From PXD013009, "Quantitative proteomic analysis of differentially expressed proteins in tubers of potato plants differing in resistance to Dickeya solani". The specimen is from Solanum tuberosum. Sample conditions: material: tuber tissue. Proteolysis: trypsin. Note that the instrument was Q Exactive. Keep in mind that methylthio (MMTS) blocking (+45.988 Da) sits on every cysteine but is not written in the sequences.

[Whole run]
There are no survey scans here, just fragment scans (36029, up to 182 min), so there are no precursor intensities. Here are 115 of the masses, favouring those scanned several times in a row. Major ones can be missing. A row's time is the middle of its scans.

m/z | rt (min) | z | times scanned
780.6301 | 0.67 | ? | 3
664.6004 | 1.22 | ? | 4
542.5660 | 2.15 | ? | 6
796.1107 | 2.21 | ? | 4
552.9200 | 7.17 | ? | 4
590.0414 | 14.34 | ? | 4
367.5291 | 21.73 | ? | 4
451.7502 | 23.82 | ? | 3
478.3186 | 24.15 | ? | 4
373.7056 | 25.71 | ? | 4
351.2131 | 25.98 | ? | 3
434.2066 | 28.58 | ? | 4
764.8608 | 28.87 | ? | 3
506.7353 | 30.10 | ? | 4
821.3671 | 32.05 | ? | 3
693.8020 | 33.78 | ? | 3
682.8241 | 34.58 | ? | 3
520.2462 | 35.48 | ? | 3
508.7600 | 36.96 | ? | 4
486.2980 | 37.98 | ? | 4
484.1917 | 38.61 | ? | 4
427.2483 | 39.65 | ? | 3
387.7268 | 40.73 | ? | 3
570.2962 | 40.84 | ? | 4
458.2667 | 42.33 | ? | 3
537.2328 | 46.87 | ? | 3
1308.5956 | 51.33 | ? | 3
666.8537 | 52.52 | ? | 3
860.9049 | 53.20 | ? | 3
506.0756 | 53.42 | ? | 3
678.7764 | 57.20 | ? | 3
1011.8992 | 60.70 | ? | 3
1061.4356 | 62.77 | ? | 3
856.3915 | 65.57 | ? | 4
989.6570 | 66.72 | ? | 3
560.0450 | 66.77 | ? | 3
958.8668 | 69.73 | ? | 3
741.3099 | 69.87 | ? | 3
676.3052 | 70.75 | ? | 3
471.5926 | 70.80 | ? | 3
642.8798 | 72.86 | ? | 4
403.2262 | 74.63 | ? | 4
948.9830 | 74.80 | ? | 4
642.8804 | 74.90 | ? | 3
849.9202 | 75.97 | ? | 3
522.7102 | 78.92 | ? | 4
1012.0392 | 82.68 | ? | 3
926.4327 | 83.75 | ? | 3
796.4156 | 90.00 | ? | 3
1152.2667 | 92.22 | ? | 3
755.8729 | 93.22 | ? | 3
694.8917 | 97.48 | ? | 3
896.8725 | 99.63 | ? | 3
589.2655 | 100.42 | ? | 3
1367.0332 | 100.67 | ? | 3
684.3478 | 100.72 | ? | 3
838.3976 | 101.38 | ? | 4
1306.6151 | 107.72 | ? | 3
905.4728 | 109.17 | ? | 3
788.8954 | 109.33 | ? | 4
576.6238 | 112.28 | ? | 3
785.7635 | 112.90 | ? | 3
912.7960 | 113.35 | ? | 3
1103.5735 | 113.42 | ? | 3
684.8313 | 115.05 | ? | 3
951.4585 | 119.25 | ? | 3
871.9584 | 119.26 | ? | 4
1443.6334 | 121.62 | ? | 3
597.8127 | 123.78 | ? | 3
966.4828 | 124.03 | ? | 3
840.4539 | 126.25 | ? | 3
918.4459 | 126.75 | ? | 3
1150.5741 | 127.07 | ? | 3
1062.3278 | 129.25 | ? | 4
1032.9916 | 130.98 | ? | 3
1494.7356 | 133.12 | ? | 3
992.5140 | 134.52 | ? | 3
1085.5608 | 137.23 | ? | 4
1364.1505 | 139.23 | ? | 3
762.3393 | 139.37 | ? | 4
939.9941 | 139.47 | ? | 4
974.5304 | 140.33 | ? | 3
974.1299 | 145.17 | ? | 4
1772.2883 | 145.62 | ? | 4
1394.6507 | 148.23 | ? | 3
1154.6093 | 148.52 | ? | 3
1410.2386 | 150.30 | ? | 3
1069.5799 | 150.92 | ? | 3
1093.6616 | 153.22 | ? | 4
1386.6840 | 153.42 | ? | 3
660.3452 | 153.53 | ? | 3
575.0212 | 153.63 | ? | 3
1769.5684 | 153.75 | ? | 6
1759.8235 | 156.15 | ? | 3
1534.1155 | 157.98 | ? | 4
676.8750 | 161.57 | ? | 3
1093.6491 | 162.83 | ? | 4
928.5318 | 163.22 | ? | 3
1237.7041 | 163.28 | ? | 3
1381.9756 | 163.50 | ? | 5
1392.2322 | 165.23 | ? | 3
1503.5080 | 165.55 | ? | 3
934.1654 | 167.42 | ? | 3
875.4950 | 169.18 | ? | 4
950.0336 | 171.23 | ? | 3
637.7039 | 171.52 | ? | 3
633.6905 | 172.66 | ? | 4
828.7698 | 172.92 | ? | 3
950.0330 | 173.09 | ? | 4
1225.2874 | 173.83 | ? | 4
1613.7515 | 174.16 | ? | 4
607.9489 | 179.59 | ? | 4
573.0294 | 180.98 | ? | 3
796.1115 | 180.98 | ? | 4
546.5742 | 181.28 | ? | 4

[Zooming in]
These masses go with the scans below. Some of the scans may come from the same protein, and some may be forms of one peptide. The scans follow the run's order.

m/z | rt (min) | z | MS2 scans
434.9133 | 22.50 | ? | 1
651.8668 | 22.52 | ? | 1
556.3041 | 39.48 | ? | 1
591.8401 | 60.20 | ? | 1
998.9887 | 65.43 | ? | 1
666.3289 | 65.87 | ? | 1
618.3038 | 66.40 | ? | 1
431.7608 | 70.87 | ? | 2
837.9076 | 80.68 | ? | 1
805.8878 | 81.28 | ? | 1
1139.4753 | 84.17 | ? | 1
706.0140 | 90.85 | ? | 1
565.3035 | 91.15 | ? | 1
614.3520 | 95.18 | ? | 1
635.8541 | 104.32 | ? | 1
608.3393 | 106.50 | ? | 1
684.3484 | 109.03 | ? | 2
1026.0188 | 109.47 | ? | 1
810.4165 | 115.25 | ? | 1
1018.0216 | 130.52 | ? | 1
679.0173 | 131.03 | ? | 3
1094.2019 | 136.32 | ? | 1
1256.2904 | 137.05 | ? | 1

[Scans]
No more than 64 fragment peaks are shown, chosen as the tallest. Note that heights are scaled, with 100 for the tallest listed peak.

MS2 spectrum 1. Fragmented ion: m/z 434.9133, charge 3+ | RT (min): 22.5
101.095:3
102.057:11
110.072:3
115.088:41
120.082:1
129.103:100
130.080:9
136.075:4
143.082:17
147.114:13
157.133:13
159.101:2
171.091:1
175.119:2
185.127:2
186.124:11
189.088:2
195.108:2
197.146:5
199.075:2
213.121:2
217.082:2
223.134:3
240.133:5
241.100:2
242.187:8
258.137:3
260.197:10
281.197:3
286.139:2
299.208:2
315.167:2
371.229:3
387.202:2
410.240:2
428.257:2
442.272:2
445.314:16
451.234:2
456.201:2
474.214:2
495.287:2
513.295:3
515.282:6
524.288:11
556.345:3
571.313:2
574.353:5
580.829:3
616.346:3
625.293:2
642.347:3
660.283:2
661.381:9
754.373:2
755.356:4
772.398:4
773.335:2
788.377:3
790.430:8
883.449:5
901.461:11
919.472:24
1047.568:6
Fragment assignments: 147.114 (y1+) | 260.197 (y2+) | 445.314 (y4+) | 574.353 (y5+) | 661.381 (y6+) | 790.430 (y7+) | 919.472 (y8+) | 1047.568 (y9+) | 524.288 (y9++) | 580.829 (y10++) | 616.346 (y11++) | 143.082 (b2+) | 642.347 (b6+) | 129.103 (y1-H2O+) | 242.187 (y2-H2O+) | 556.345 (y5-H2O+) | 387.202 (y7-NH3++) | 901.461 (y8-H2O+) | 451.234 (y8-H2O++) | 515.282 (y9-H2O++) | 495.287 (b5-H2O+) | 115.088 (a2+) | 157.133 (int AI-CO) | 185.127 (int AI) | 186.124 (int GK) | 189.088 (int ES-CO) | 217.082 (int ES) | 299.208 (int GKL) | 315.167 (int EGK) | 371.229 (int IKE)
Best match: AAIKEESEGKLK
ID confidence: near certain, 99%

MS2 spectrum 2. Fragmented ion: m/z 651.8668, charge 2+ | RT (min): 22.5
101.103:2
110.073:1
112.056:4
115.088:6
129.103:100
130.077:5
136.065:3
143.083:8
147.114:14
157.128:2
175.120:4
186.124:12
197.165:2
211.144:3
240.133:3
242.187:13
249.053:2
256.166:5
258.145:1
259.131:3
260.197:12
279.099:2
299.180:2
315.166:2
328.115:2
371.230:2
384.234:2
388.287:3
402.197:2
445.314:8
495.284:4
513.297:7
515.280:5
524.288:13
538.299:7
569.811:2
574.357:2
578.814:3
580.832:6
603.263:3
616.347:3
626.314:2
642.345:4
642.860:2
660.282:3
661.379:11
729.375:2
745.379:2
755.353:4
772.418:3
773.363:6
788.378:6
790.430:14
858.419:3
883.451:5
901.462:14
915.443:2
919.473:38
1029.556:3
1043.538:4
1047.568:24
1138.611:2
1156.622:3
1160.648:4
The same neutral mass as scan 1, at another charge and at about the same time. Shared peaks include scan 1's y4+, y5+, y7+, y8+, y9+, y9++, y10++ and y11++.
Fragment assignments: 147.114 (y1+) | 260.197 (y2+) | 388.287 (y3+) | 445.314 (y4+) | 574.357 (y5+) | 790.430 (y7+) | 919.473 (y8+) | 1047.568 (y9+) | 524.288 (y9++) | 1160.648 (y10+) | 580.832 (y10++) | 616.347 (y11++) | 143.083 (b2+) | 256.166 (b3+) | 513.297 (b5+) | 642.345 (b6+) | 729.375 (b7+) | 858.419 (b8+) | 915.443 (b9+) | 1043.538 (b10+) | 1156.622 (b11+) | 578.814 (b11++) | 129.103 (y1-H2O+) | 242.187 (y2-H2O+) | 772.418 (y7-H2O+) | 901.462 (y8-H2O+) | 1029.556 (y9-H2O+) | 515.280 (y9-H2O++) | 1138.611 (b11-H2O+) | 569.811 (b11-H2O++) | 115.088 (a2+) | 642.860 (precursor-H2O++) | 186.124 (int GK) | 240.133 (int KE-H2O) | 258.145 (int KE) | 315.166 (int EGK) | 371.230 (int IKE) | 402.197 (int SEGK)
Best match: AAIKEESEGKLK
ID confidence: near certain, 99%

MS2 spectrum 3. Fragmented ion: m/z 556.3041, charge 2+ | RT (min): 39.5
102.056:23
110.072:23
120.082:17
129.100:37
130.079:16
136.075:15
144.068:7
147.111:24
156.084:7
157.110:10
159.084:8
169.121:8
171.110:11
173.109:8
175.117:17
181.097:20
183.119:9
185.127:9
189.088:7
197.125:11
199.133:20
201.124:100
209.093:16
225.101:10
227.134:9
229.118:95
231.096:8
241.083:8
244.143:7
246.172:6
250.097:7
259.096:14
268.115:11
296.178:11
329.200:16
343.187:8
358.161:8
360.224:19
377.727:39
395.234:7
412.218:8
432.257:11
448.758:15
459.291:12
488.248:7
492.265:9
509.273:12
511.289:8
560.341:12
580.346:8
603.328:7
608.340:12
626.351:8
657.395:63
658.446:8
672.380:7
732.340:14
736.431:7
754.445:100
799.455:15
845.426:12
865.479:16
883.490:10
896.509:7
Fragment assignments: 147.111 (y1+) | 360.224 (y3+) | 459.291 (y4+) | 560.341 (y5+) | 657.395 (y6+) | 329.200 (y6++) | 754.445 (y7+) | 377.727 (y7++) | 883.490 (y8+) | 229.118 (b2+) | 358.161 (b3+) | 736.431 (y7-H2O+) | 865.479 (y8-H2O+) | 201.124 (a2+) | 412.218 (int PTVN) | 509.273 (int PPTVN) | 511.289 (int PTVNV) | 608.340 (int PPTVNV) | 102.056 (imm E)
Best match: VEEPPTVNVK
ID confidence: near certain, 99%

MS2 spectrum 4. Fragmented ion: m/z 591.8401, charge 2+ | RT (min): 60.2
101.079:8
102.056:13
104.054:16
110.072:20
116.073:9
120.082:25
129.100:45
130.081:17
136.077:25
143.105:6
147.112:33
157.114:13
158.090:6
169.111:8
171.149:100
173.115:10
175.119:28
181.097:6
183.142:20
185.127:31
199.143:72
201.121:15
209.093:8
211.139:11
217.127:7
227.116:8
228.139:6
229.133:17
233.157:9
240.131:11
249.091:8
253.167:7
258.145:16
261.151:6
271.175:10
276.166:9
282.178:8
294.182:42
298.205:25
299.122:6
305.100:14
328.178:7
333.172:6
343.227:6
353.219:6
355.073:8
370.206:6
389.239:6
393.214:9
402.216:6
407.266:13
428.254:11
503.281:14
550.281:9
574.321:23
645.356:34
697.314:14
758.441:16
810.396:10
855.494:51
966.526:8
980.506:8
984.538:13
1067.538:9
Fragment assignments: 147.112 (y1+) | 389.239 (y3+) | 503.281 (y4+) | 574.321 (y5+) | 645.356 (y6+) | 758.441 (y7+) | 855.494 (y8+) | 428.254 (y8++) | 984.538 (y9+) | 199.143 (b2+) | 258.145 (y2-H2O+) | 966.526 (y9-H2O+) | 171.149 (a2+) | 353.219 (int PLAA) | 370.206 (int LAAN) | 102.056 (imm E)
Best match: VVEPLAANLEK
ID confidence: near certain, 99%
Further peaks fit a co-eluting peptide: ISGLIYEETR (2+, m/z 590.81): 175.119 (y1+) | 201.121 (b2+) | 276.166 (y2+) | 697.314 (y5+) | 810.396 (y6+) | 980.506 (y8+) | 1067.538 (y9+)

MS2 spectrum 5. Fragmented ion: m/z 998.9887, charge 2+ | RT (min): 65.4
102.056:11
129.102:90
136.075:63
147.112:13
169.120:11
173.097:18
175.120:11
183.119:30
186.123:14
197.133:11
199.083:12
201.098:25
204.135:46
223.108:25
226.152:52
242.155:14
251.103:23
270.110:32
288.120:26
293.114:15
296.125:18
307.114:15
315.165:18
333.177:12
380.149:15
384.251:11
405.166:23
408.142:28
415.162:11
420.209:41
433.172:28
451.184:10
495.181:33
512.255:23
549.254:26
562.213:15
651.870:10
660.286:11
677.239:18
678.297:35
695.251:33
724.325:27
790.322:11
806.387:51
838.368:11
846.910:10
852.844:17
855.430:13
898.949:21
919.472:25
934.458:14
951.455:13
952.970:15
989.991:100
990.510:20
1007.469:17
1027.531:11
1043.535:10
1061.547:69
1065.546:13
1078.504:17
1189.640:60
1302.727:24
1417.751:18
Fragment assignments: 147.112 (y1+) | 204.135 (y2+) | 333.177 (y3+) | 420.209 (y4+) | 549.254 (y5+) | 678.297 (y6+) | 806.387 (y7+) | 919.472 (y8+) | 990.510 (y9+) | 1061.547 (y10+) | 1189.640 (y11+) | 1302.727 (y12+) | 651.870 (y12++) | 1417.751 (y13+) | 855.430 (y15++) | 898.949 (y16++) | 934.458 (y17++) | 288.120 (b3+) | 451.184 (b4+) | 695.251 (b6+) | 1007.469 (b9+) | 1078.504 (b10+) | 129.102 (y1-H2O+) | 186.123 (y2-H2O+) | 315.165 (y3-H2O+) | 660.286 (y6-H2O+) | 1043.535 (y10-H2O+) | 270.110 (b3-H2O+) | 433.172 (b4-H2O+) | 562.213 (b5-H2O+) | 677.239 (b6-H2O+) | 790.322 (b7-H2O+) | 102.056 (a1+) | 989.991 (precursor-H2O++) | 223.108 (int SY-CO) | 251.103 (int SY) | 293.114 (int YE) | 408.142 (int YED) | 136.075 (imm Y)
Best match: EASYEDIKAAIKEESEGK
ID confidence: near certain, 99%

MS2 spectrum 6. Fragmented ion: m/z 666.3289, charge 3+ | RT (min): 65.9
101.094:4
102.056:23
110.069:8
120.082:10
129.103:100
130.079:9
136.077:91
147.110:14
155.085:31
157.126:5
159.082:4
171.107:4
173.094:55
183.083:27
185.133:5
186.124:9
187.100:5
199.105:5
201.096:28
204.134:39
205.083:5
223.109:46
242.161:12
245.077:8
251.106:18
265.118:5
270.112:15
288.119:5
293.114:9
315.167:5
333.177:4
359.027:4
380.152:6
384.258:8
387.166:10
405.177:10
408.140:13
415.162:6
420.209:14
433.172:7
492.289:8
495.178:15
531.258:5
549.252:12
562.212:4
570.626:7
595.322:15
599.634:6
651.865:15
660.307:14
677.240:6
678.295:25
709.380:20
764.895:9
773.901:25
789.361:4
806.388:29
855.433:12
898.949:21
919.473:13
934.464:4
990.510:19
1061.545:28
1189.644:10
Same neutral mass as scan 5, in a different charge state and at about the same time. Shared peaks include scan 5's y8+, y9+, y10+, y11+, y12++, y15++, y16++ and y17++.
Fragment assignments: 204.134 (y2+) | 333.177 (y3+) | 420.209 (y4+) | 549.252 (y5+) | 678.295 (y6+) | 806.388 (y7+) | 919.473 (y8+) | 990.510 (y9+) | 1061.545 (y10+) | 1189.644 (y11+) | 595.322 (y11++) | 651.865 (y12++) | 709.380 (y13++) | 773.901 (y14++) | 855.433 (y15++) | 570.626 (y15+++) | 898.949 (y16++) | 599.634 (y16+++) | 934.464 (y17++) | 288.119 (b3+) | 129.103 (y1-H2O+) | 186.124 (y2-H2O+) | 315.167 (y3-H2O+) | 789.361 (y7-NH3+) | 764.895 (y14-H2O++) | 433.172 (b4-H2O+) | 562.212 (b5-H2O+) | 677.240 (b6-H2O+) | 102.056 (a1+) | 173.094 (a2+) | 245.077 (int ED) | 265.118 (int YE-CO) | 293.114 (int YE) | 384.258 (int IKAA) | 408.140 (int YED) | 136.077 (imm Y)
Best match: EASYEDIKAAIKEESEGK
ID confidence: near certain, 98%

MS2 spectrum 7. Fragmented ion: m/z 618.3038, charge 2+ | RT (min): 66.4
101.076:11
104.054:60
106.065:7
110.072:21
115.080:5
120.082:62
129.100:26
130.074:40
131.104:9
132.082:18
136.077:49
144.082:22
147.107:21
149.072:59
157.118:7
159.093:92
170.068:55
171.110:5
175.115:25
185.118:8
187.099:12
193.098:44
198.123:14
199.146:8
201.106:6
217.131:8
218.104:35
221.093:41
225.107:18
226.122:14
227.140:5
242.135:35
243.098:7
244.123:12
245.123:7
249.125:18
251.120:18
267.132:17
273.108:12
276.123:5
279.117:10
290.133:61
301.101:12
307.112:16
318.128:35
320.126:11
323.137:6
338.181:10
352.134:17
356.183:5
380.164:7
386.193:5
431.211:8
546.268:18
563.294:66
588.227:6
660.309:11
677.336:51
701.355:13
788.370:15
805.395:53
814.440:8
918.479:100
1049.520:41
Fragment assignments: 338.181 (y2+) | 563.294 (y4+) | 677.336 (y5+) | 805.395 (y6+) | 918.479 (y7+) | 1049.520 (y8+) | 318.128 (b2+) | 431.211 (b3+) | 546.268 (y4-NH3+) | 660.309 (y5-NH3+) | 788.370 (y6-NH3+) | 290.133 (a2+) | 104.054 (imm M) | 136.077 (imm Y) | 159.093 (imm W)
Best match: WMLQNPQYR
ID confidence: near certain, 99%

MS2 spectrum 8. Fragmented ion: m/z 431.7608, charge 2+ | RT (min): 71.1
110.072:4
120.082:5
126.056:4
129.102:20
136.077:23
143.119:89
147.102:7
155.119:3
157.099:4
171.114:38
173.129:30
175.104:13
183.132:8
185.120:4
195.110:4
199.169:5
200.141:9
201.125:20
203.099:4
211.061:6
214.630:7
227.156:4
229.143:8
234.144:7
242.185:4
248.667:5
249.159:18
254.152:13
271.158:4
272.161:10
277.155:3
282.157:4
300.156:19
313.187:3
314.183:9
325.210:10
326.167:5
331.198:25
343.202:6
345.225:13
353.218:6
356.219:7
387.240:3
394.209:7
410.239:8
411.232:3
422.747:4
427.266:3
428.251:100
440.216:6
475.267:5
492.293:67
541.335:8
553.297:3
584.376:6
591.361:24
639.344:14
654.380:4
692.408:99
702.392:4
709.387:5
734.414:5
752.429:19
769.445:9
Fragment assignments: 345.225 (y3+) | 492.293 (y4+) | 591.361 (y5+) | 692.408 (y6+) | 171.114 (b2+) | 272.161 (b3+) | 475.267 (y4-NH3+) | 387.240 (y7-H2O++) | 254.152 (b3-H2O+) | 353.218 (b4-H2O+) | 143.119 (a2+) | 173.129 (int VT-CO) | 201.125 (int VT) | 120.082 (imm F)
Best match: AVTVFGIR
ID confidence: very likely, 95%

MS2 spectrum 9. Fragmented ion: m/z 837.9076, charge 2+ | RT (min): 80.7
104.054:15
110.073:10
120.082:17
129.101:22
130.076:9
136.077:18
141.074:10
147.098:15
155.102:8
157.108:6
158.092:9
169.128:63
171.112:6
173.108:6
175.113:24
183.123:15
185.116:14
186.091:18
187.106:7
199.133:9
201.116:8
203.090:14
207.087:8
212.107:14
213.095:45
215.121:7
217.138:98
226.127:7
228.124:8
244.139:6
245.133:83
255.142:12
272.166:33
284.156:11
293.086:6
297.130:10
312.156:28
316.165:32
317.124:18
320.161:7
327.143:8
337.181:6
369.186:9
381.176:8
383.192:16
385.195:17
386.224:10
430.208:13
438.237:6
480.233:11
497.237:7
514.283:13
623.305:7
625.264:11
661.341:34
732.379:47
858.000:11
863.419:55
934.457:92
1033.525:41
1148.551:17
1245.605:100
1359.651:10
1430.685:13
Fragment assignments: 661.341 (y5+) | 732.379 (y6+) | 863.419 (y7+) | 934.457 (y8+) | 1033.525 (y9+) | 1148.551 (y10+) | 1245.605 (y11+) | 623.305 (y11++) | 1359.651 (y12+) | 1430.685 (y13+) | 245.133 (b2+) | 430.208 (b4+) | 157.108 (y1-H2O+) | 158.092 (y1-NH3+) | 255.142 (y2-NH3+) | 369.186 (y3-NH3+) | 625.264 (b6-NH3+) | 217.138 (a2+) | 171.112 (int VA) | 312.156 (int PDV) | 383.192 (int PDVA) | 104.054 (imm M) | 120.082 (imm F)
Best match: IMANPDVAMAFQNPR
ID confidence: near certain, 99%

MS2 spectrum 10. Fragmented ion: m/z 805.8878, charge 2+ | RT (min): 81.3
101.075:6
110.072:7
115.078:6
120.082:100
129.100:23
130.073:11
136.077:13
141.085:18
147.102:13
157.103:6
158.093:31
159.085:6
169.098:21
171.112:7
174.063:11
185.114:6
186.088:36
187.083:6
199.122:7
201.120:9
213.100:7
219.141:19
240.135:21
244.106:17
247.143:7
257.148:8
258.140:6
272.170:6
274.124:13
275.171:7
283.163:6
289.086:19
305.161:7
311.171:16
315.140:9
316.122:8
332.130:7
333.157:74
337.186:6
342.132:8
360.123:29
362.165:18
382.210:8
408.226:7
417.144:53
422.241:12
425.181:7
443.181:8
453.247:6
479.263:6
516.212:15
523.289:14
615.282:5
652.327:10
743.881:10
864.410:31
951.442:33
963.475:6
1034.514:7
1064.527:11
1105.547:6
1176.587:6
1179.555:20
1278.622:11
Fragment assignments: 275.171 (y2+) | 422.241 (y3+) | 523.289 (y4+) | 652.327 (y5+) | 864.410 (y7+) | 951.442 (y8+) | 1064.527 (y9+) | 1179.555 (y10+) | 1278.622 (y11+) | 186.088 (b2+) | 333.157 (b3+) | 158.093 (a2+) | 305.161 (a3+) | 247.143 (int FV) | 342.132 (int PDE) | 443.181 (int PDET) | 120.082 (imm F)
Best match: NAFVDISPDETFQK
ID confidence: near certain, 99%

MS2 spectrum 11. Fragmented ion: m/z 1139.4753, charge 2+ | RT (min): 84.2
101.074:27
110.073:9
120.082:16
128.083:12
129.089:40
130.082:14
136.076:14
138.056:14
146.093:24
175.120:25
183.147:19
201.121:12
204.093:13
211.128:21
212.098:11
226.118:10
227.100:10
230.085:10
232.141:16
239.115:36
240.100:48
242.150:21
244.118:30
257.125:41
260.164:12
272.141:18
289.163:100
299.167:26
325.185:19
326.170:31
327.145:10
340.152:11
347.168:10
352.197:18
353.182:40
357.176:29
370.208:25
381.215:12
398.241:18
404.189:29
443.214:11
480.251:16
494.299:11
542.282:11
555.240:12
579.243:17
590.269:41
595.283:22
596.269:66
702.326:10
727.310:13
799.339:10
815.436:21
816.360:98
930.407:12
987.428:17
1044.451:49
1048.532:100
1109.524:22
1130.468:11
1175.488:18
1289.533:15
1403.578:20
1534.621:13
Fragment assignments: 175.120 (y1+) | 289.163 (y2+) | 404.189 (y3+) | 590.269 (y4+) | 816.360 (y6+) | 930.407 (y7+) | 987.428 (y8+) | 1044.451 (y9+) | 1175.488 (y10+) | 1289.533 (y11+) | 1403.578 (y12+) | 1534.621 (y13+) | 257.125 (b2+) | 370.208 (b3+) | 799.339 (y6-NH3+) | 579.243 (y10-H2O++) | 239.115 (b2-H2O+) | 240.100 (b2-NH3+) | 352.197 (b3-H2O+) | 353.182 (b3-NH3+) | 595.283 (b5-H2O+) | 596.269 (b5-NH3+) | 727.310 (b6-NH3+) | 1130.468 (precursor-H2O++) | 242.150 (int QL) | 357.176 (int LQD)
Best match: QQLQDMMNNMGGNPEWDNR
ID confidence: near certain, 99%

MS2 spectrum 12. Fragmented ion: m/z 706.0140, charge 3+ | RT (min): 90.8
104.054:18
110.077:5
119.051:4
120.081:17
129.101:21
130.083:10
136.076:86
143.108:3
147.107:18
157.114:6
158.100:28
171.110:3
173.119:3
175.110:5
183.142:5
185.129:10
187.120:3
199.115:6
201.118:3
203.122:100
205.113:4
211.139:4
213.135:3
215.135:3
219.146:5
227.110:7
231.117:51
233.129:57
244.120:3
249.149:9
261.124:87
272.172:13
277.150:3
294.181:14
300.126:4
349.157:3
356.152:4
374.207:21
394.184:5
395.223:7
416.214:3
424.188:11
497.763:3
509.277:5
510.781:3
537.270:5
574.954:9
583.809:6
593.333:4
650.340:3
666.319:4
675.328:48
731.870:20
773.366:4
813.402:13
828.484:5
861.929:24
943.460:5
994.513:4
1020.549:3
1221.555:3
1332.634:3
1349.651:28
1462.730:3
Fragment assignments: 294.181 (y2+) | 593.333 (y5+) | 994.513 (y8+) | 497.763 (y8++) | 1349.651 (y11+) | 675.328 (y11++) | 1462.730 (y12+) | 731.870 (y12++) | 813.402 (y13++) | 861.929 (y14++) | 574.954 (y14+++) | 943.460 (y15++) | 231.117 (b2+) | 394.184 (b3+) | 129.101 (y1-H2O+) | 1332.634 (y11-NH3+) | 666.319 (y11-H2O++) | 203.122 (a2+) | 233.129 (int YP-CO) | 261.124 (int YP) | 374.207 (int PYL) | 424.188 (int YPY) | 537.270 (int YPYL) | 104.054 (imm M) | 120.081 (imm F) | 136.076 (imm Y)
Best match: MVYPYLPEEMRNPTTFK
ID confidence: near certain, 99%

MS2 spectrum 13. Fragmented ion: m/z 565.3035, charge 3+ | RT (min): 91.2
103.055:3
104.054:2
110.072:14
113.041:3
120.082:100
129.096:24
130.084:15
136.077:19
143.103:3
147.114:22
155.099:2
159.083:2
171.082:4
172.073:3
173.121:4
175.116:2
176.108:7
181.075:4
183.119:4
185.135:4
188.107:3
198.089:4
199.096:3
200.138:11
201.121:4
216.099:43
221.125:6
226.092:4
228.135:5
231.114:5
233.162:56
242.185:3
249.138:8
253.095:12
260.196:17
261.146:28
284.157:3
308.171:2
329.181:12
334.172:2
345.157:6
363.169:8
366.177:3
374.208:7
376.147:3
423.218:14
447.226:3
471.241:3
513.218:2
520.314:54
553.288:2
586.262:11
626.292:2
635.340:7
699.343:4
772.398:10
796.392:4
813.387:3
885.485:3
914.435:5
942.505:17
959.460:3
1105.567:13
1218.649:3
Fragment assignments: 147.114 (y1+) | 260.196 (y2+) | 520.314 (y4+) | 635.340 (y5+) | 772.398 (y6+) | 885.485 (y7+) | 942.505 (y8+) | 1105.567 (y9+) | 553.288 (y9++) | 1218.649 (y10+) | 130.084 (y1-NH3+) | 242.185 (y2-H2O+) | 233.162 (a2+) | 198.089 (int TN-H2O) | 200.138 (int NL-CO) | 216.099 (int TN) | 228.135 (int NL) | 253.095 (int HD) | 308.171 (int GLH) | 329.181 (int TNL) | 345.157 (int FTN-H2O) | 363.169 (int FTN) | 366.177 (int LHD) | 374.208 (int PYL) | 110.072 (imm H) | 120.082 (imm F) | 136.077 (imm Y)
Best match: IFTNLYGLHDPYLK
ID confidence: near certain, 99%

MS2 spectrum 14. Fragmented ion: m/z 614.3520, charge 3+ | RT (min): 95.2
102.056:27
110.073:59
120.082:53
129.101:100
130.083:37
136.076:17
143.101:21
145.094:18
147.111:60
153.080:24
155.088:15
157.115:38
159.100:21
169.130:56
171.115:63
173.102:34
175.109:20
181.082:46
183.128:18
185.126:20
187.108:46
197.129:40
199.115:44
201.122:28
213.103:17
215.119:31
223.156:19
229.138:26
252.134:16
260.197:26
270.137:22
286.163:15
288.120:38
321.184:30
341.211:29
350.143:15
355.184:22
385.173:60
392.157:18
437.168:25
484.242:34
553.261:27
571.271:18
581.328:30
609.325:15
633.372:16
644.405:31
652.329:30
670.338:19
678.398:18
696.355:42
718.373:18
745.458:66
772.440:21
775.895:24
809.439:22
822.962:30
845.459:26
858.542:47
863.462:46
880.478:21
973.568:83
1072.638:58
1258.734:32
Fragment assignments: 147.111 (y1+) | 644.405 (y5+) | 745.458 (y6+) | 858.542 (y7+) | 973.568 (y8+) | 1072.638 (y9+) | 1258.734 (y11+) | 772.440 (y14++) | 822.962 (y15++) | 581.328 (y16+++) | 197.129 (b2+) | 484.242 (b5+) | 670.338 (b7+) | 129.101 (y1-H2O+) | 652.329 (b7-H2O+) | 288.120 (int TAD) | 385.173 (int PTAD) | 571.271 (int PTADVS) | 102.056 (imm E)
Best match: VPTADVSVVDLTVRLEK
ID confidence: near certain, 99%

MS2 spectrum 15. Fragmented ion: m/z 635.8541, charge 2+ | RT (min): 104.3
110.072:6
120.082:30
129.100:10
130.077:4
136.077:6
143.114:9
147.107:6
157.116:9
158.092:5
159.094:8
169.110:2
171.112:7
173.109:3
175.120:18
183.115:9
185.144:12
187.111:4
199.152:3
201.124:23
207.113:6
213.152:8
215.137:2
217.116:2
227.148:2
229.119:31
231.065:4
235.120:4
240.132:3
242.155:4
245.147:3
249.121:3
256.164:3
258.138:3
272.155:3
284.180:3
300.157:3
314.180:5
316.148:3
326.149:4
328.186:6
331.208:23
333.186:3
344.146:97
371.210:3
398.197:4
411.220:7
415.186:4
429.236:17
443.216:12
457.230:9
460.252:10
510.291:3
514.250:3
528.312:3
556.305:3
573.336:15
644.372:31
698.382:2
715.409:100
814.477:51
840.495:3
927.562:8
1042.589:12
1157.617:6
Fragment assignments: 175.120 (y1+) | 331.208 (y3+) | 460.252 (y4+) | 573.336 (y5+) | 644.372 (y6+) | 715.409 (y7+) | 814.477 (y8+) | 927.562 (y9+) | 1042.589 (y10+) | 1157.617 (y11+) | 229.119 (b2+) | 344.146 (b3+) | 457.230 (b4+) | 158.092 (y1-NH3+) | 314.180 (y3-NH3+) | 201.124 (a2+) | 316.148 (a3+) | 429.236 (a4+) | 171.112 (int VA) | 256.164 (int AAI) | 300.157 (int IEG) | 328.186 (int DLV) | 443.216 (int DDLV)
Best match: LDDLVAAIEGVR
ID confidence: near certain, 99%

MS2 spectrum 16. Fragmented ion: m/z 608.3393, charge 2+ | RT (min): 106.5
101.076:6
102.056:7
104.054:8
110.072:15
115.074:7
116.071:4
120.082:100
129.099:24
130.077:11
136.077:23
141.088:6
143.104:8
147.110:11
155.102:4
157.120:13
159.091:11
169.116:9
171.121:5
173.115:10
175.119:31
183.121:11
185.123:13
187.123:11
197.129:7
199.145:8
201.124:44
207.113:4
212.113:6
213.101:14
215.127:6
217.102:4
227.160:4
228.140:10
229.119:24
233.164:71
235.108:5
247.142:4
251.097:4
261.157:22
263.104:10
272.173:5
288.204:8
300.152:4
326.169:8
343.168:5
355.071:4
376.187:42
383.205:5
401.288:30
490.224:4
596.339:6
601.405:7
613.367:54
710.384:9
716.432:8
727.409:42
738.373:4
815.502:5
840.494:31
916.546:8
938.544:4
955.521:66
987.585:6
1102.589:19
Fragment assignments: 175.119 (y1+) | 288.204 (y2+) | 401.288 (y3+) | 613.367 (y5+) | 727.409 (y6+) | 840.494 (y7+) | 955.521 (y8+) | 1102.589 (y9+) | 261.157 (b2+) | 376.187 (b3+) | 596.339 (y5-NH3+) | 710.384 (y6-NH3+) | 233.164 (a2+) | 201.124 (int DI-CO) | 229.119 (int DI) | 235.108 (int FD-CO) | 263.104 (int FD) | 326.169 (int PDI) | 120.082 (imm F)
Best match: IFDINPDILR
ID confidence: near certain, 99%

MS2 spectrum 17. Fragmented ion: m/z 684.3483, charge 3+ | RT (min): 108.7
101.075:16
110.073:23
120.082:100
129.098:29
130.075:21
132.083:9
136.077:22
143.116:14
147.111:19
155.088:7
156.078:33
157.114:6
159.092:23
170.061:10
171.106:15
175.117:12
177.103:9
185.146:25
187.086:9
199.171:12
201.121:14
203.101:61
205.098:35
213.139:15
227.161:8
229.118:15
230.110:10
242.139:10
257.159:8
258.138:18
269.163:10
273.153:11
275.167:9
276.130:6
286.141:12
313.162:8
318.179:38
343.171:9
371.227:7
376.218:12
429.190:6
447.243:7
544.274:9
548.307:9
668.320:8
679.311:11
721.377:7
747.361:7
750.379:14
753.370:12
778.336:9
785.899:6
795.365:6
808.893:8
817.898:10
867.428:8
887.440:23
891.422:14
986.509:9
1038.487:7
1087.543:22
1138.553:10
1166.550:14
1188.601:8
Fragment assignments: 147.111 (y1+) | 275.167 (y2+) | 376.218 (y3+) | 548.307 (y5+) | 750.379 (y7+) | 887.440 (y8+) | 986.509 (y9+) | 1087.543 (y10+) | 544.274 (y10++) | 1188.601 (y11+) | 668.320 (y12++) | 753.370 (y14++) | 817.898 (y15++) | 867.428 (y16++) | 205.098 (b2+) | 318.179 (b3+) | 257.159 (y2-H2O+) | 721.377 (y14-CH4SO++) | 785.899 (y15-CH4SO++) | 808.893 (y15-H2O++) | 187.086 (b2-H2O+) | 177.103 (a2+) | 201.121 (int TV) | 203.101 (int TT) | 229.118 (int VE) | 286.141 (int VEG) | 110.073 (imm H) | 120.082 (imm F)
Best match: FGIVEGLM(ox)TTVHAMTATQK
ID confidence: near certain, 99%

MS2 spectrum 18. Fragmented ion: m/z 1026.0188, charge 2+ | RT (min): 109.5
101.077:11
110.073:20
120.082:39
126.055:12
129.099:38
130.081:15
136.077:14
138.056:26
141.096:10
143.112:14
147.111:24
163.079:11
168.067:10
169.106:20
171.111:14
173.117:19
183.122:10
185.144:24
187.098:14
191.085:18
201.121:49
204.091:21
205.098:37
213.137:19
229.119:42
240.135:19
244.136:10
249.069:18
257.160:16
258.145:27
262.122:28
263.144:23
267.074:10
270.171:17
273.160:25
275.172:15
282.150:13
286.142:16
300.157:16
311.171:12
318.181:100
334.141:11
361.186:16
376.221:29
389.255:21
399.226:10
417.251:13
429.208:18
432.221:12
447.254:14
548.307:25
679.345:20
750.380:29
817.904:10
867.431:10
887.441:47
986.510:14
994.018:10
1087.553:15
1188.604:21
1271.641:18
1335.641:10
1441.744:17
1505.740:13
The same neutral mass as scan 17, in a different charge state. Shared peaks include that scan's y5+, y7+, y8+, y9+, y10+, y11+, y15++ and y16++.
Fragment assignments: 147.111 (y1+) | 275.172 (y2+) | 376.221 (y3+) | 447.254 (y4+) | 548.307 (y5+) | 679.345 (y6+) | 750.380 (y7+) | 887.441 (y8+) | 986.510 (y9+) | 1087.553 (y10+) | 1188.604 (y11+) | 1335.641 (y12+) | 1505.740 (y14+) | 817.904 (y15++) | 867.431 (y16++) | 205.098 (b2+) | 318.181 (b3+) | 417.251 (b4+) | 257.160 (y2-H2O+) | 258.145 (y2-NH3+) | 1271.641 (y12-CH4SO+) | 1441.744 (y14-CH4SO+) | 389.255 (a4+) | 994.018 (precursor-CH4SO++) | 171.111 (int GI) | 229.119 (int VE) | 286.142 (int VEG) | 300.157 (int EGL) | 399.226 (int GIVE) | 110.073 (imm H) | 120.082 (imm F)
Best match: FGIVEGLM(ox)TTVHAMTATQK
ID confidence: near certain, 99%

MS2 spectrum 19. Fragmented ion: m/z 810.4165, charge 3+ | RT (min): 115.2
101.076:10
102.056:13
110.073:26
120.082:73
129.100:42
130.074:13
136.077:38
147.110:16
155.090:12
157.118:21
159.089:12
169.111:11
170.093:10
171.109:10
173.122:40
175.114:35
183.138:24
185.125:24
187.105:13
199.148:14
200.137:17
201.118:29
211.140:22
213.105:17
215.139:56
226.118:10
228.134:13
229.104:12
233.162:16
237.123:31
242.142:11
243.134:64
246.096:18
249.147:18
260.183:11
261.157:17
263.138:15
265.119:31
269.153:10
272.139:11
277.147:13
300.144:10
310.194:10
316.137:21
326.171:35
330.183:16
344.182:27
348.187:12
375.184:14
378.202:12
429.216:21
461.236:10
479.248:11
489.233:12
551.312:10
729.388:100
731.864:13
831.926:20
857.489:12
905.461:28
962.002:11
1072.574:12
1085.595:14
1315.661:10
Fragment assignments: 729.388 (y7+) | 857.489 (y8+) | 1072.574 (y10+) | 1315.661 (y12+) | 731.864 (y13++) | 831.926 (y15++) | 905.461 (y16++) | 962.002 (y17++) | 243.134 (b2+) | 344.182 (b3+) | 326.171 (b3-H2O+) | 489.233 (b4-H2O+) | 215.139 (a2+) | 378.202 (int TYI) | 102.056 (imm E) | 120.082 (imm F) | 136.077 (imm Y)
Best match: IETYIFSLFNENTKPGSIAER
ID confidence: near certain, 99%

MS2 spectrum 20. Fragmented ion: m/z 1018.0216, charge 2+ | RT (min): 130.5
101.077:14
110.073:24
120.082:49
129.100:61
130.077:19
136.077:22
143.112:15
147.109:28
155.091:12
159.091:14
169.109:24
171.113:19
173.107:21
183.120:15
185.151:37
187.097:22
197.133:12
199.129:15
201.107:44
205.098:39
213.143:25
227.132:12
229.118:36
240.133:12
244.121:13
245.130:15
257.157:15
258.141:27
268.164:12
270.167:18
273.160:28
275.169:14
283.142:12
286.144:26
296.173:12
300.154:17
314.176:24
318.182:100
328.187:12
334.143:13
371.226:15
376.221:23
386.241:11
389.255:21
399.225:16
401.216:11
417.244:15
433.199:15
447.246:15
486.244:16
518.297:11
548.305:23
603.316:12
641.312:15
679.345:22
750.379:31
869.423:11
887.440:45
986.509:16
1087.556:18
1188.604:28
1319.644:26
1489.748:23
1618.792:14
Relative to scan 18, the neutral mass is about 15.99 Da lighter. Shared peaks include scan 18's y3+, y5+, y6+, y7+, y8+, y9+, y10+ and y11+. Shifted by that mass: that scan's y12+ to 1319.644, y14+ to 1489.748.
Fragment assignments: 275.169 (y2+) | 376.221 (y3+) | 548.305 (y5+) | 679.345 (y6+) | 750.379 (y7+) | 887.440 (y8+) | 986.509 (y9+) | 1087.556 (y10+) | 1188.604 (y11+) | 1319.644 (y12+) | 1489.748 (y14+) | 1618.792 (y15+) | 205.098 (b2+) | 318.182 (b3+) | 417.244 (b4+) | 603.316 (b6+) | 258.141 (y2-NH3+) | 869.423 (y8-H2O+) | 389.255 (a4+) | 300.154 (int EGL) | 334.143 (int MTT) | 399.225 (int GIVE) | 110.073 (imm H) | 120.082 (imm F)
Best match: FGIVEGLMTTVHAMTATQK
ID confidence: near certain, 99%

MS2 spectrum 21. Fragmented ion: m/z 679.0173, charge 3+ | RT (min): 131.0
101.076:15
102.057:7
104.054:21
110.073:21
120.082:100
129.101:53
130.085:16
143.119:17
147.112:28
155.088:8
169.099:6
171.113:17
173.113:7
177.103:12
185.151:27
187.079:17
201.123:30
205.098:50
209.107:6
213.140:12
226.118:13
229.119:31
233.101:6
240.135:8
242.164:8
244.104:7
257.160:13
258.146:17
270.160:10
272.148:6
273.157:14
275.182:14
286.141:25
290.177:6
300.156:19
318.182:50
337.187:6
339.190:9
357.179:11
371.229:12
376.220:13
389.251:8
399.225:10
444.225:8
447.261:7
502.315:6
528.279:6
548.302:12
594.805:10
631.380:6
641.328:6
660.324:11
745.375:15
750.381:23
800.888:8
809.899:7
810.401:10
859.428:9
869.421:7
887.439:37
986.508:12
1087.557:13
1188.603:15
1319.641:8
Same neutral mass as scan 20, in a different charge state. Shared peaks include that scan's y3+, y5+, y7+, y8+, y9+, y10+, y11+ and y12+.
Fragment assignments: 147.112 (y1+) | 376.220 (y3+) | 447.261 (y4+) | 548.302 (y5+) | 750.381 (y7+) | 887.439 (y8+) | 444.225 (y8++) | 986.508 (y9+) | 1087.557 (y10+) | 1188.603 (y11+) | 594.805 (y11++) | 1319.641 (y12+) | 660.324 (y12++) | 745.375 (y14++) | 809.899 (y15++) | 859.428 (y16++) | 205.098 (b2+) | 318.182 (b3+) | 129.101 (y1-H2O+) | 130.085 (y1-NH3+) | 257.160 (y2-H2O+) | 258.146 (y2-NH3+) | 869.421 (y8-H2O+) | 800.888 (y15-H2O++) | 528.279 (b5-H2O+) | 177.103 (a2+) | 143.119 (int GI-CO) | 171.113 (int GI) | 201.123 (int TV) | 229.119 (int VE) | 286.141 (int VEG) | 300.156 (int EGL) | 399.225 (int GIVE) | 104.054 (imm M) | 110.073 (imm H) | 120.082 (imm F) | 810.401 (y15++ isotope)
Best match: FGIVEGLMTTVHAMTATQK
ID confidence: near certain, 99%

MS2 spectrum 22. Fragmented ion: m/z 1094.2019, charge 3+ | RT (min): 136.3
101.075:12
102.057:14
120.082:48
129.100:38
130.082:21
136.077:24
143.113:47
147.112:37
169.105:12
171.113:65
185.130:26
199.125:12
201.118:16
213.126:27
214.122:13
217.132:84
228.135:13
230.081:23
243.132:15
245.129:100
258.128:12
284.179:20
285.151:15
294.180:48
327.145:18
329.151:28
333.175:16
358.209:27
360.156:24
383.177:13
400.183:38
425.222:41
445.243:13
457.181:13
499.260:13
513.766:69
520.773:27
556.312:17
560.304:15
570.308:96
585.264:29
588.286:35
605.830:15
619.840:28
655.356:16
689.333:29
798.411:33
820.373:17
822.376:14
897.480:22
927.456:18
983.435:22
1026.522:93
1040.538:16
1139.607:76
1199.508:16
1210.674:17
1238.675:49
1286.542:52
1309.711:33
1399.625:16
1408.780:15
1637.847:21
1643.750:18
Fragment assignments: 147.112 (y1+) | 294.180 (y2+) | 425.222 (y3+) | 588.286 (y4+) | 689.333 (y5+) | 820.373 (y6+) | 983.435 (y7+) | 1199.508 (y9+) | 1286.542 (y10+) | 1399.625 (y11+) | 1643.750 (y13+) | 822.376 (y13++) | 171.113 (b2+) | 798.411 (b7+) | 897.480 (b8+) | 1026.522 (b9+) | 513.766 (b9++) | 1139.607 (b10+) | 570.308 (b10++) | 1238.675 (b11+) | 619.840 (b11++) | 1309.711 (b12+) | 655.356 (b12++) | 1408.780 (b13+) | 1637.847 (b15+) | 1210.674 (a11+) | 185.130 (int AL) | 217.132 (int PF-CO) | 243.132 (int EL) | 245.129 (int PF) | 358.209 (int PFI) | 360.156 (int DPF) | 400.183 (int AVND) | 445.243 (int PFIS) | 102.057 (imm E) | 120.082 (imm F) | 136.077 (imm Y)
Best match: VALQRDDVELVAVNDPFISTDYMTYMFK
ID confidence: near certain, 99%

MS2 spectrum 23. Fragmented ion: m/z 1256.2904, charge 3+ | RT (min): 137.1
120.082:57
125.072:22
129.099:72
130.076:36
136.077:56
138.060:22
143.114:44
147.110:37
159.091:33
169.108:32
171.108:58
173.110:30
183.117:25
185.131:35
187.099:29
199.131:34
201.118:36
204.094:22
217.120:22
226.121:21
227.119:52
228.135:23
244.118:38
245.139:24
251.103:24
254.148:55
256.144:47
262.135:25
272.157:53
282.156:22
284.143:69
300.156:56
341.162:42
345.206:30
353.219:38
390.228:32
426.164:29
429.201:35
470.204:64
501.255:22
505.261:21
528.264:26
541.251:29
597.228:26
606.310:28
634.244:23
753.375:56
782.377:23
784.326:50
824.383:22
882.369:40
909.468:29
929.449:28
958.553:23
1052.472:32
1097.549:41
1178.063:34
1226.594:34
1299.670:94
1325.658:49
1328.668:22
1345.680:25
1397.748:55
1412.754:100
Fragment assignments: 147.110 (y1+) | 262.135 (y2+) | 505.261 (y4+) | 606.310 (y5+) | 753.375 (y6+) | 909.468 (y8+) | 1097.549 (y10+) | 1226.594 (y11+) | 1325.658 (y12+) | 1178.063 (y22++) | 272.157 (b3+) | 958.553 (b9+) | 1299.670 (b12+) | 1412.754 (b13+) | 254.148 (b3-H2O+) | 353.219 (b4-H2O+) | 341.162 (int PWG) | 470.204 (int PWGE) | 120.082 (imm F) | 159.091 (imm W)
Best match: AVTVFGIRNPEDIPWGEAGADFVVESTGVFTDKDK
ID confidence: very likely, 90%

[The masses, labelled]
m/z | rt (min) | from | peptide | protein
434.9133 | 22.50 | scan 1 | AAIKEESEGKLK | Glyceraldehyde-3-phosphate dehydrogenase (A0AAU6W8H0)
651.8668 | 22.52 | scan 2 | AAIKEESEGKLK | Glyceraldehyde-3-phosphate dehydrogenase (A0AAU6W8H0)
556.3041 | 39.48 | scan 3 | VEEPPTVNVK | Protein TIC 40, chloroplastic (M1C4U3)
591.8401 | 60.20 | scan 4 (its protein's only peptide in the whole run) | VVEPLAANLEK | 3-hydroxyisobutyryl-CoA hydrolase (A0ABQ7W3F8) (rests on one peptide)
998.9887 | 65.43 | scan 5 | EASYEDIKAAIKEESEGK | Glyceraldehyde-3-phosphate dehydrogenase (A0AAU6W8H0)
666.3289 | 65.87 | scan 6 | EASYEDIKAAIKEESEGK | Glyceraldehyde-3-phosphate dehydrogenase (A0AAU6W8H0)
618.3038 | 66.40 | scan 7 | WMLQNPQYR | Protein TIC 40, chloroplastic (M1C4U3)
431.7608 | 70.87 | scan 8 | AVTVFGIR | Glyceraldehyde-3-phosphate dehydrogenase (A0AAU6W8H0)
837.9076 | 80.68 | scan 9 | IMANPDVAMAFQNPR | Protein TIC 40, chloroplastic (M1C4U3)
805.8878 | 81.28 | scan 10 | NAFVDISPDETFQK | Protein TIC 40, chloroplastic (M1C4U3)
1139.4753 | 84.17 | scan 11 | QQLQDMMNNMGGNPEWDNR | Protein TIC 40, chloroplastic (M1C4U3)
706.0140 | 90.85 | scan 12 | MVYPYLPEEMRNPTTFK | Protein TIC 40, chloroplastic (M1C4U3)
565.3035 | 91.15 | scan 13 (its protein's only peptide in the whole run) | IFTNLYGLHDPYLK | NADH dehydrogenase [ubiquinone] flavoprotein 1, mitochondrial (A0ABQ7VVI5) (rests on one peptide)
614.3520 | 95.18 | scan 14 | VPTADVSVVDLTVRLEK | Glyceraldehyde-3-phosphate dehydrogenase (A0AAU6W8H0)
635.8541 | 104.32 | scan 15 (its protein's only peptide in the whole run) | LDDLVAAIEGVR | Thioredoxin F1, chloroplastic (M1C4Z5) (rests on one peptide)
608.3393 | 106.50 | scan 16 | IFDINPDILR | X8 domain-containing protein (A0ABQ7U6M4)
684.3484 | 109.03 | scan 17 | FGIVEGLM(ox)TTVHAMTATQK | Glyceraldehyde-3-phosphate dehydrogenase (A0AAU6W8H0)
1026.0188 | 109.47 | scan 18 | FGIVEGLM(ox)TTVHAMTATQK | Glyceraldehyde-3-phosphate dehydrogenase (A0AAU6W8H0)
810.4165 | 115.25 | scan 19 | IETYIFSLFNENTKPGSIAER | X8 domain-containing protein (A0ABQ7U6M4)
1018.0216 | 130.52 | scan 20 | FGIVEGLMTTVHAMTATQK | Glyceraldehyde-3-phosphate dehydrogenase (A0AAU6W8H0)
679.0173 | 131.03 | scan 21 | FGIVEGLMTTVHAMTATQK | Glyceraldehyde-3-phosphate dehydrogenase (A0AAU6W8H0)
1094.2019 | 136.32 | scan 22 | VALQRDDVELVAVNDPFISTDYMTYMFK | Glyceraldehyde-3-phosphate dehydrogenase (A0AAU6W8H0)
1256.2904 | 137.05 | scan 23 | AVTVFGIRNPEDIPWGEAGADFVVESTGVFTDKDK | Glyceraldehyde-3-phosphate dehydrogenase (A0AAU6W8H0)

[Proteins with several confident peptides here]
- Scans 1, 2, 5, 6, 8, 14, 17, 18, 20, 21, 22 and 23: 7 peptides of Glyceraldehyde-3-phosphate dehydrogenase (A0AAU6W8H0). These scans cover residues 23-50, 77-111, 172-190 and 239-275 of its 338 residues.
- Scans 3, 7, 9, 10, 11 and 12: 6 peptides of Protein TIC 40, chloroplastic (M1C4U3). These scans cover residues 70-79, 91-104, 170-214 and 247-261 of its 303 residues.
- Scans 16 and 19: 2 peptides of X8 domain-containing protein (KY290_030562, A0ABQ7U6M4). These scans cover residues 59-68 and 305-325 of its 462 residues.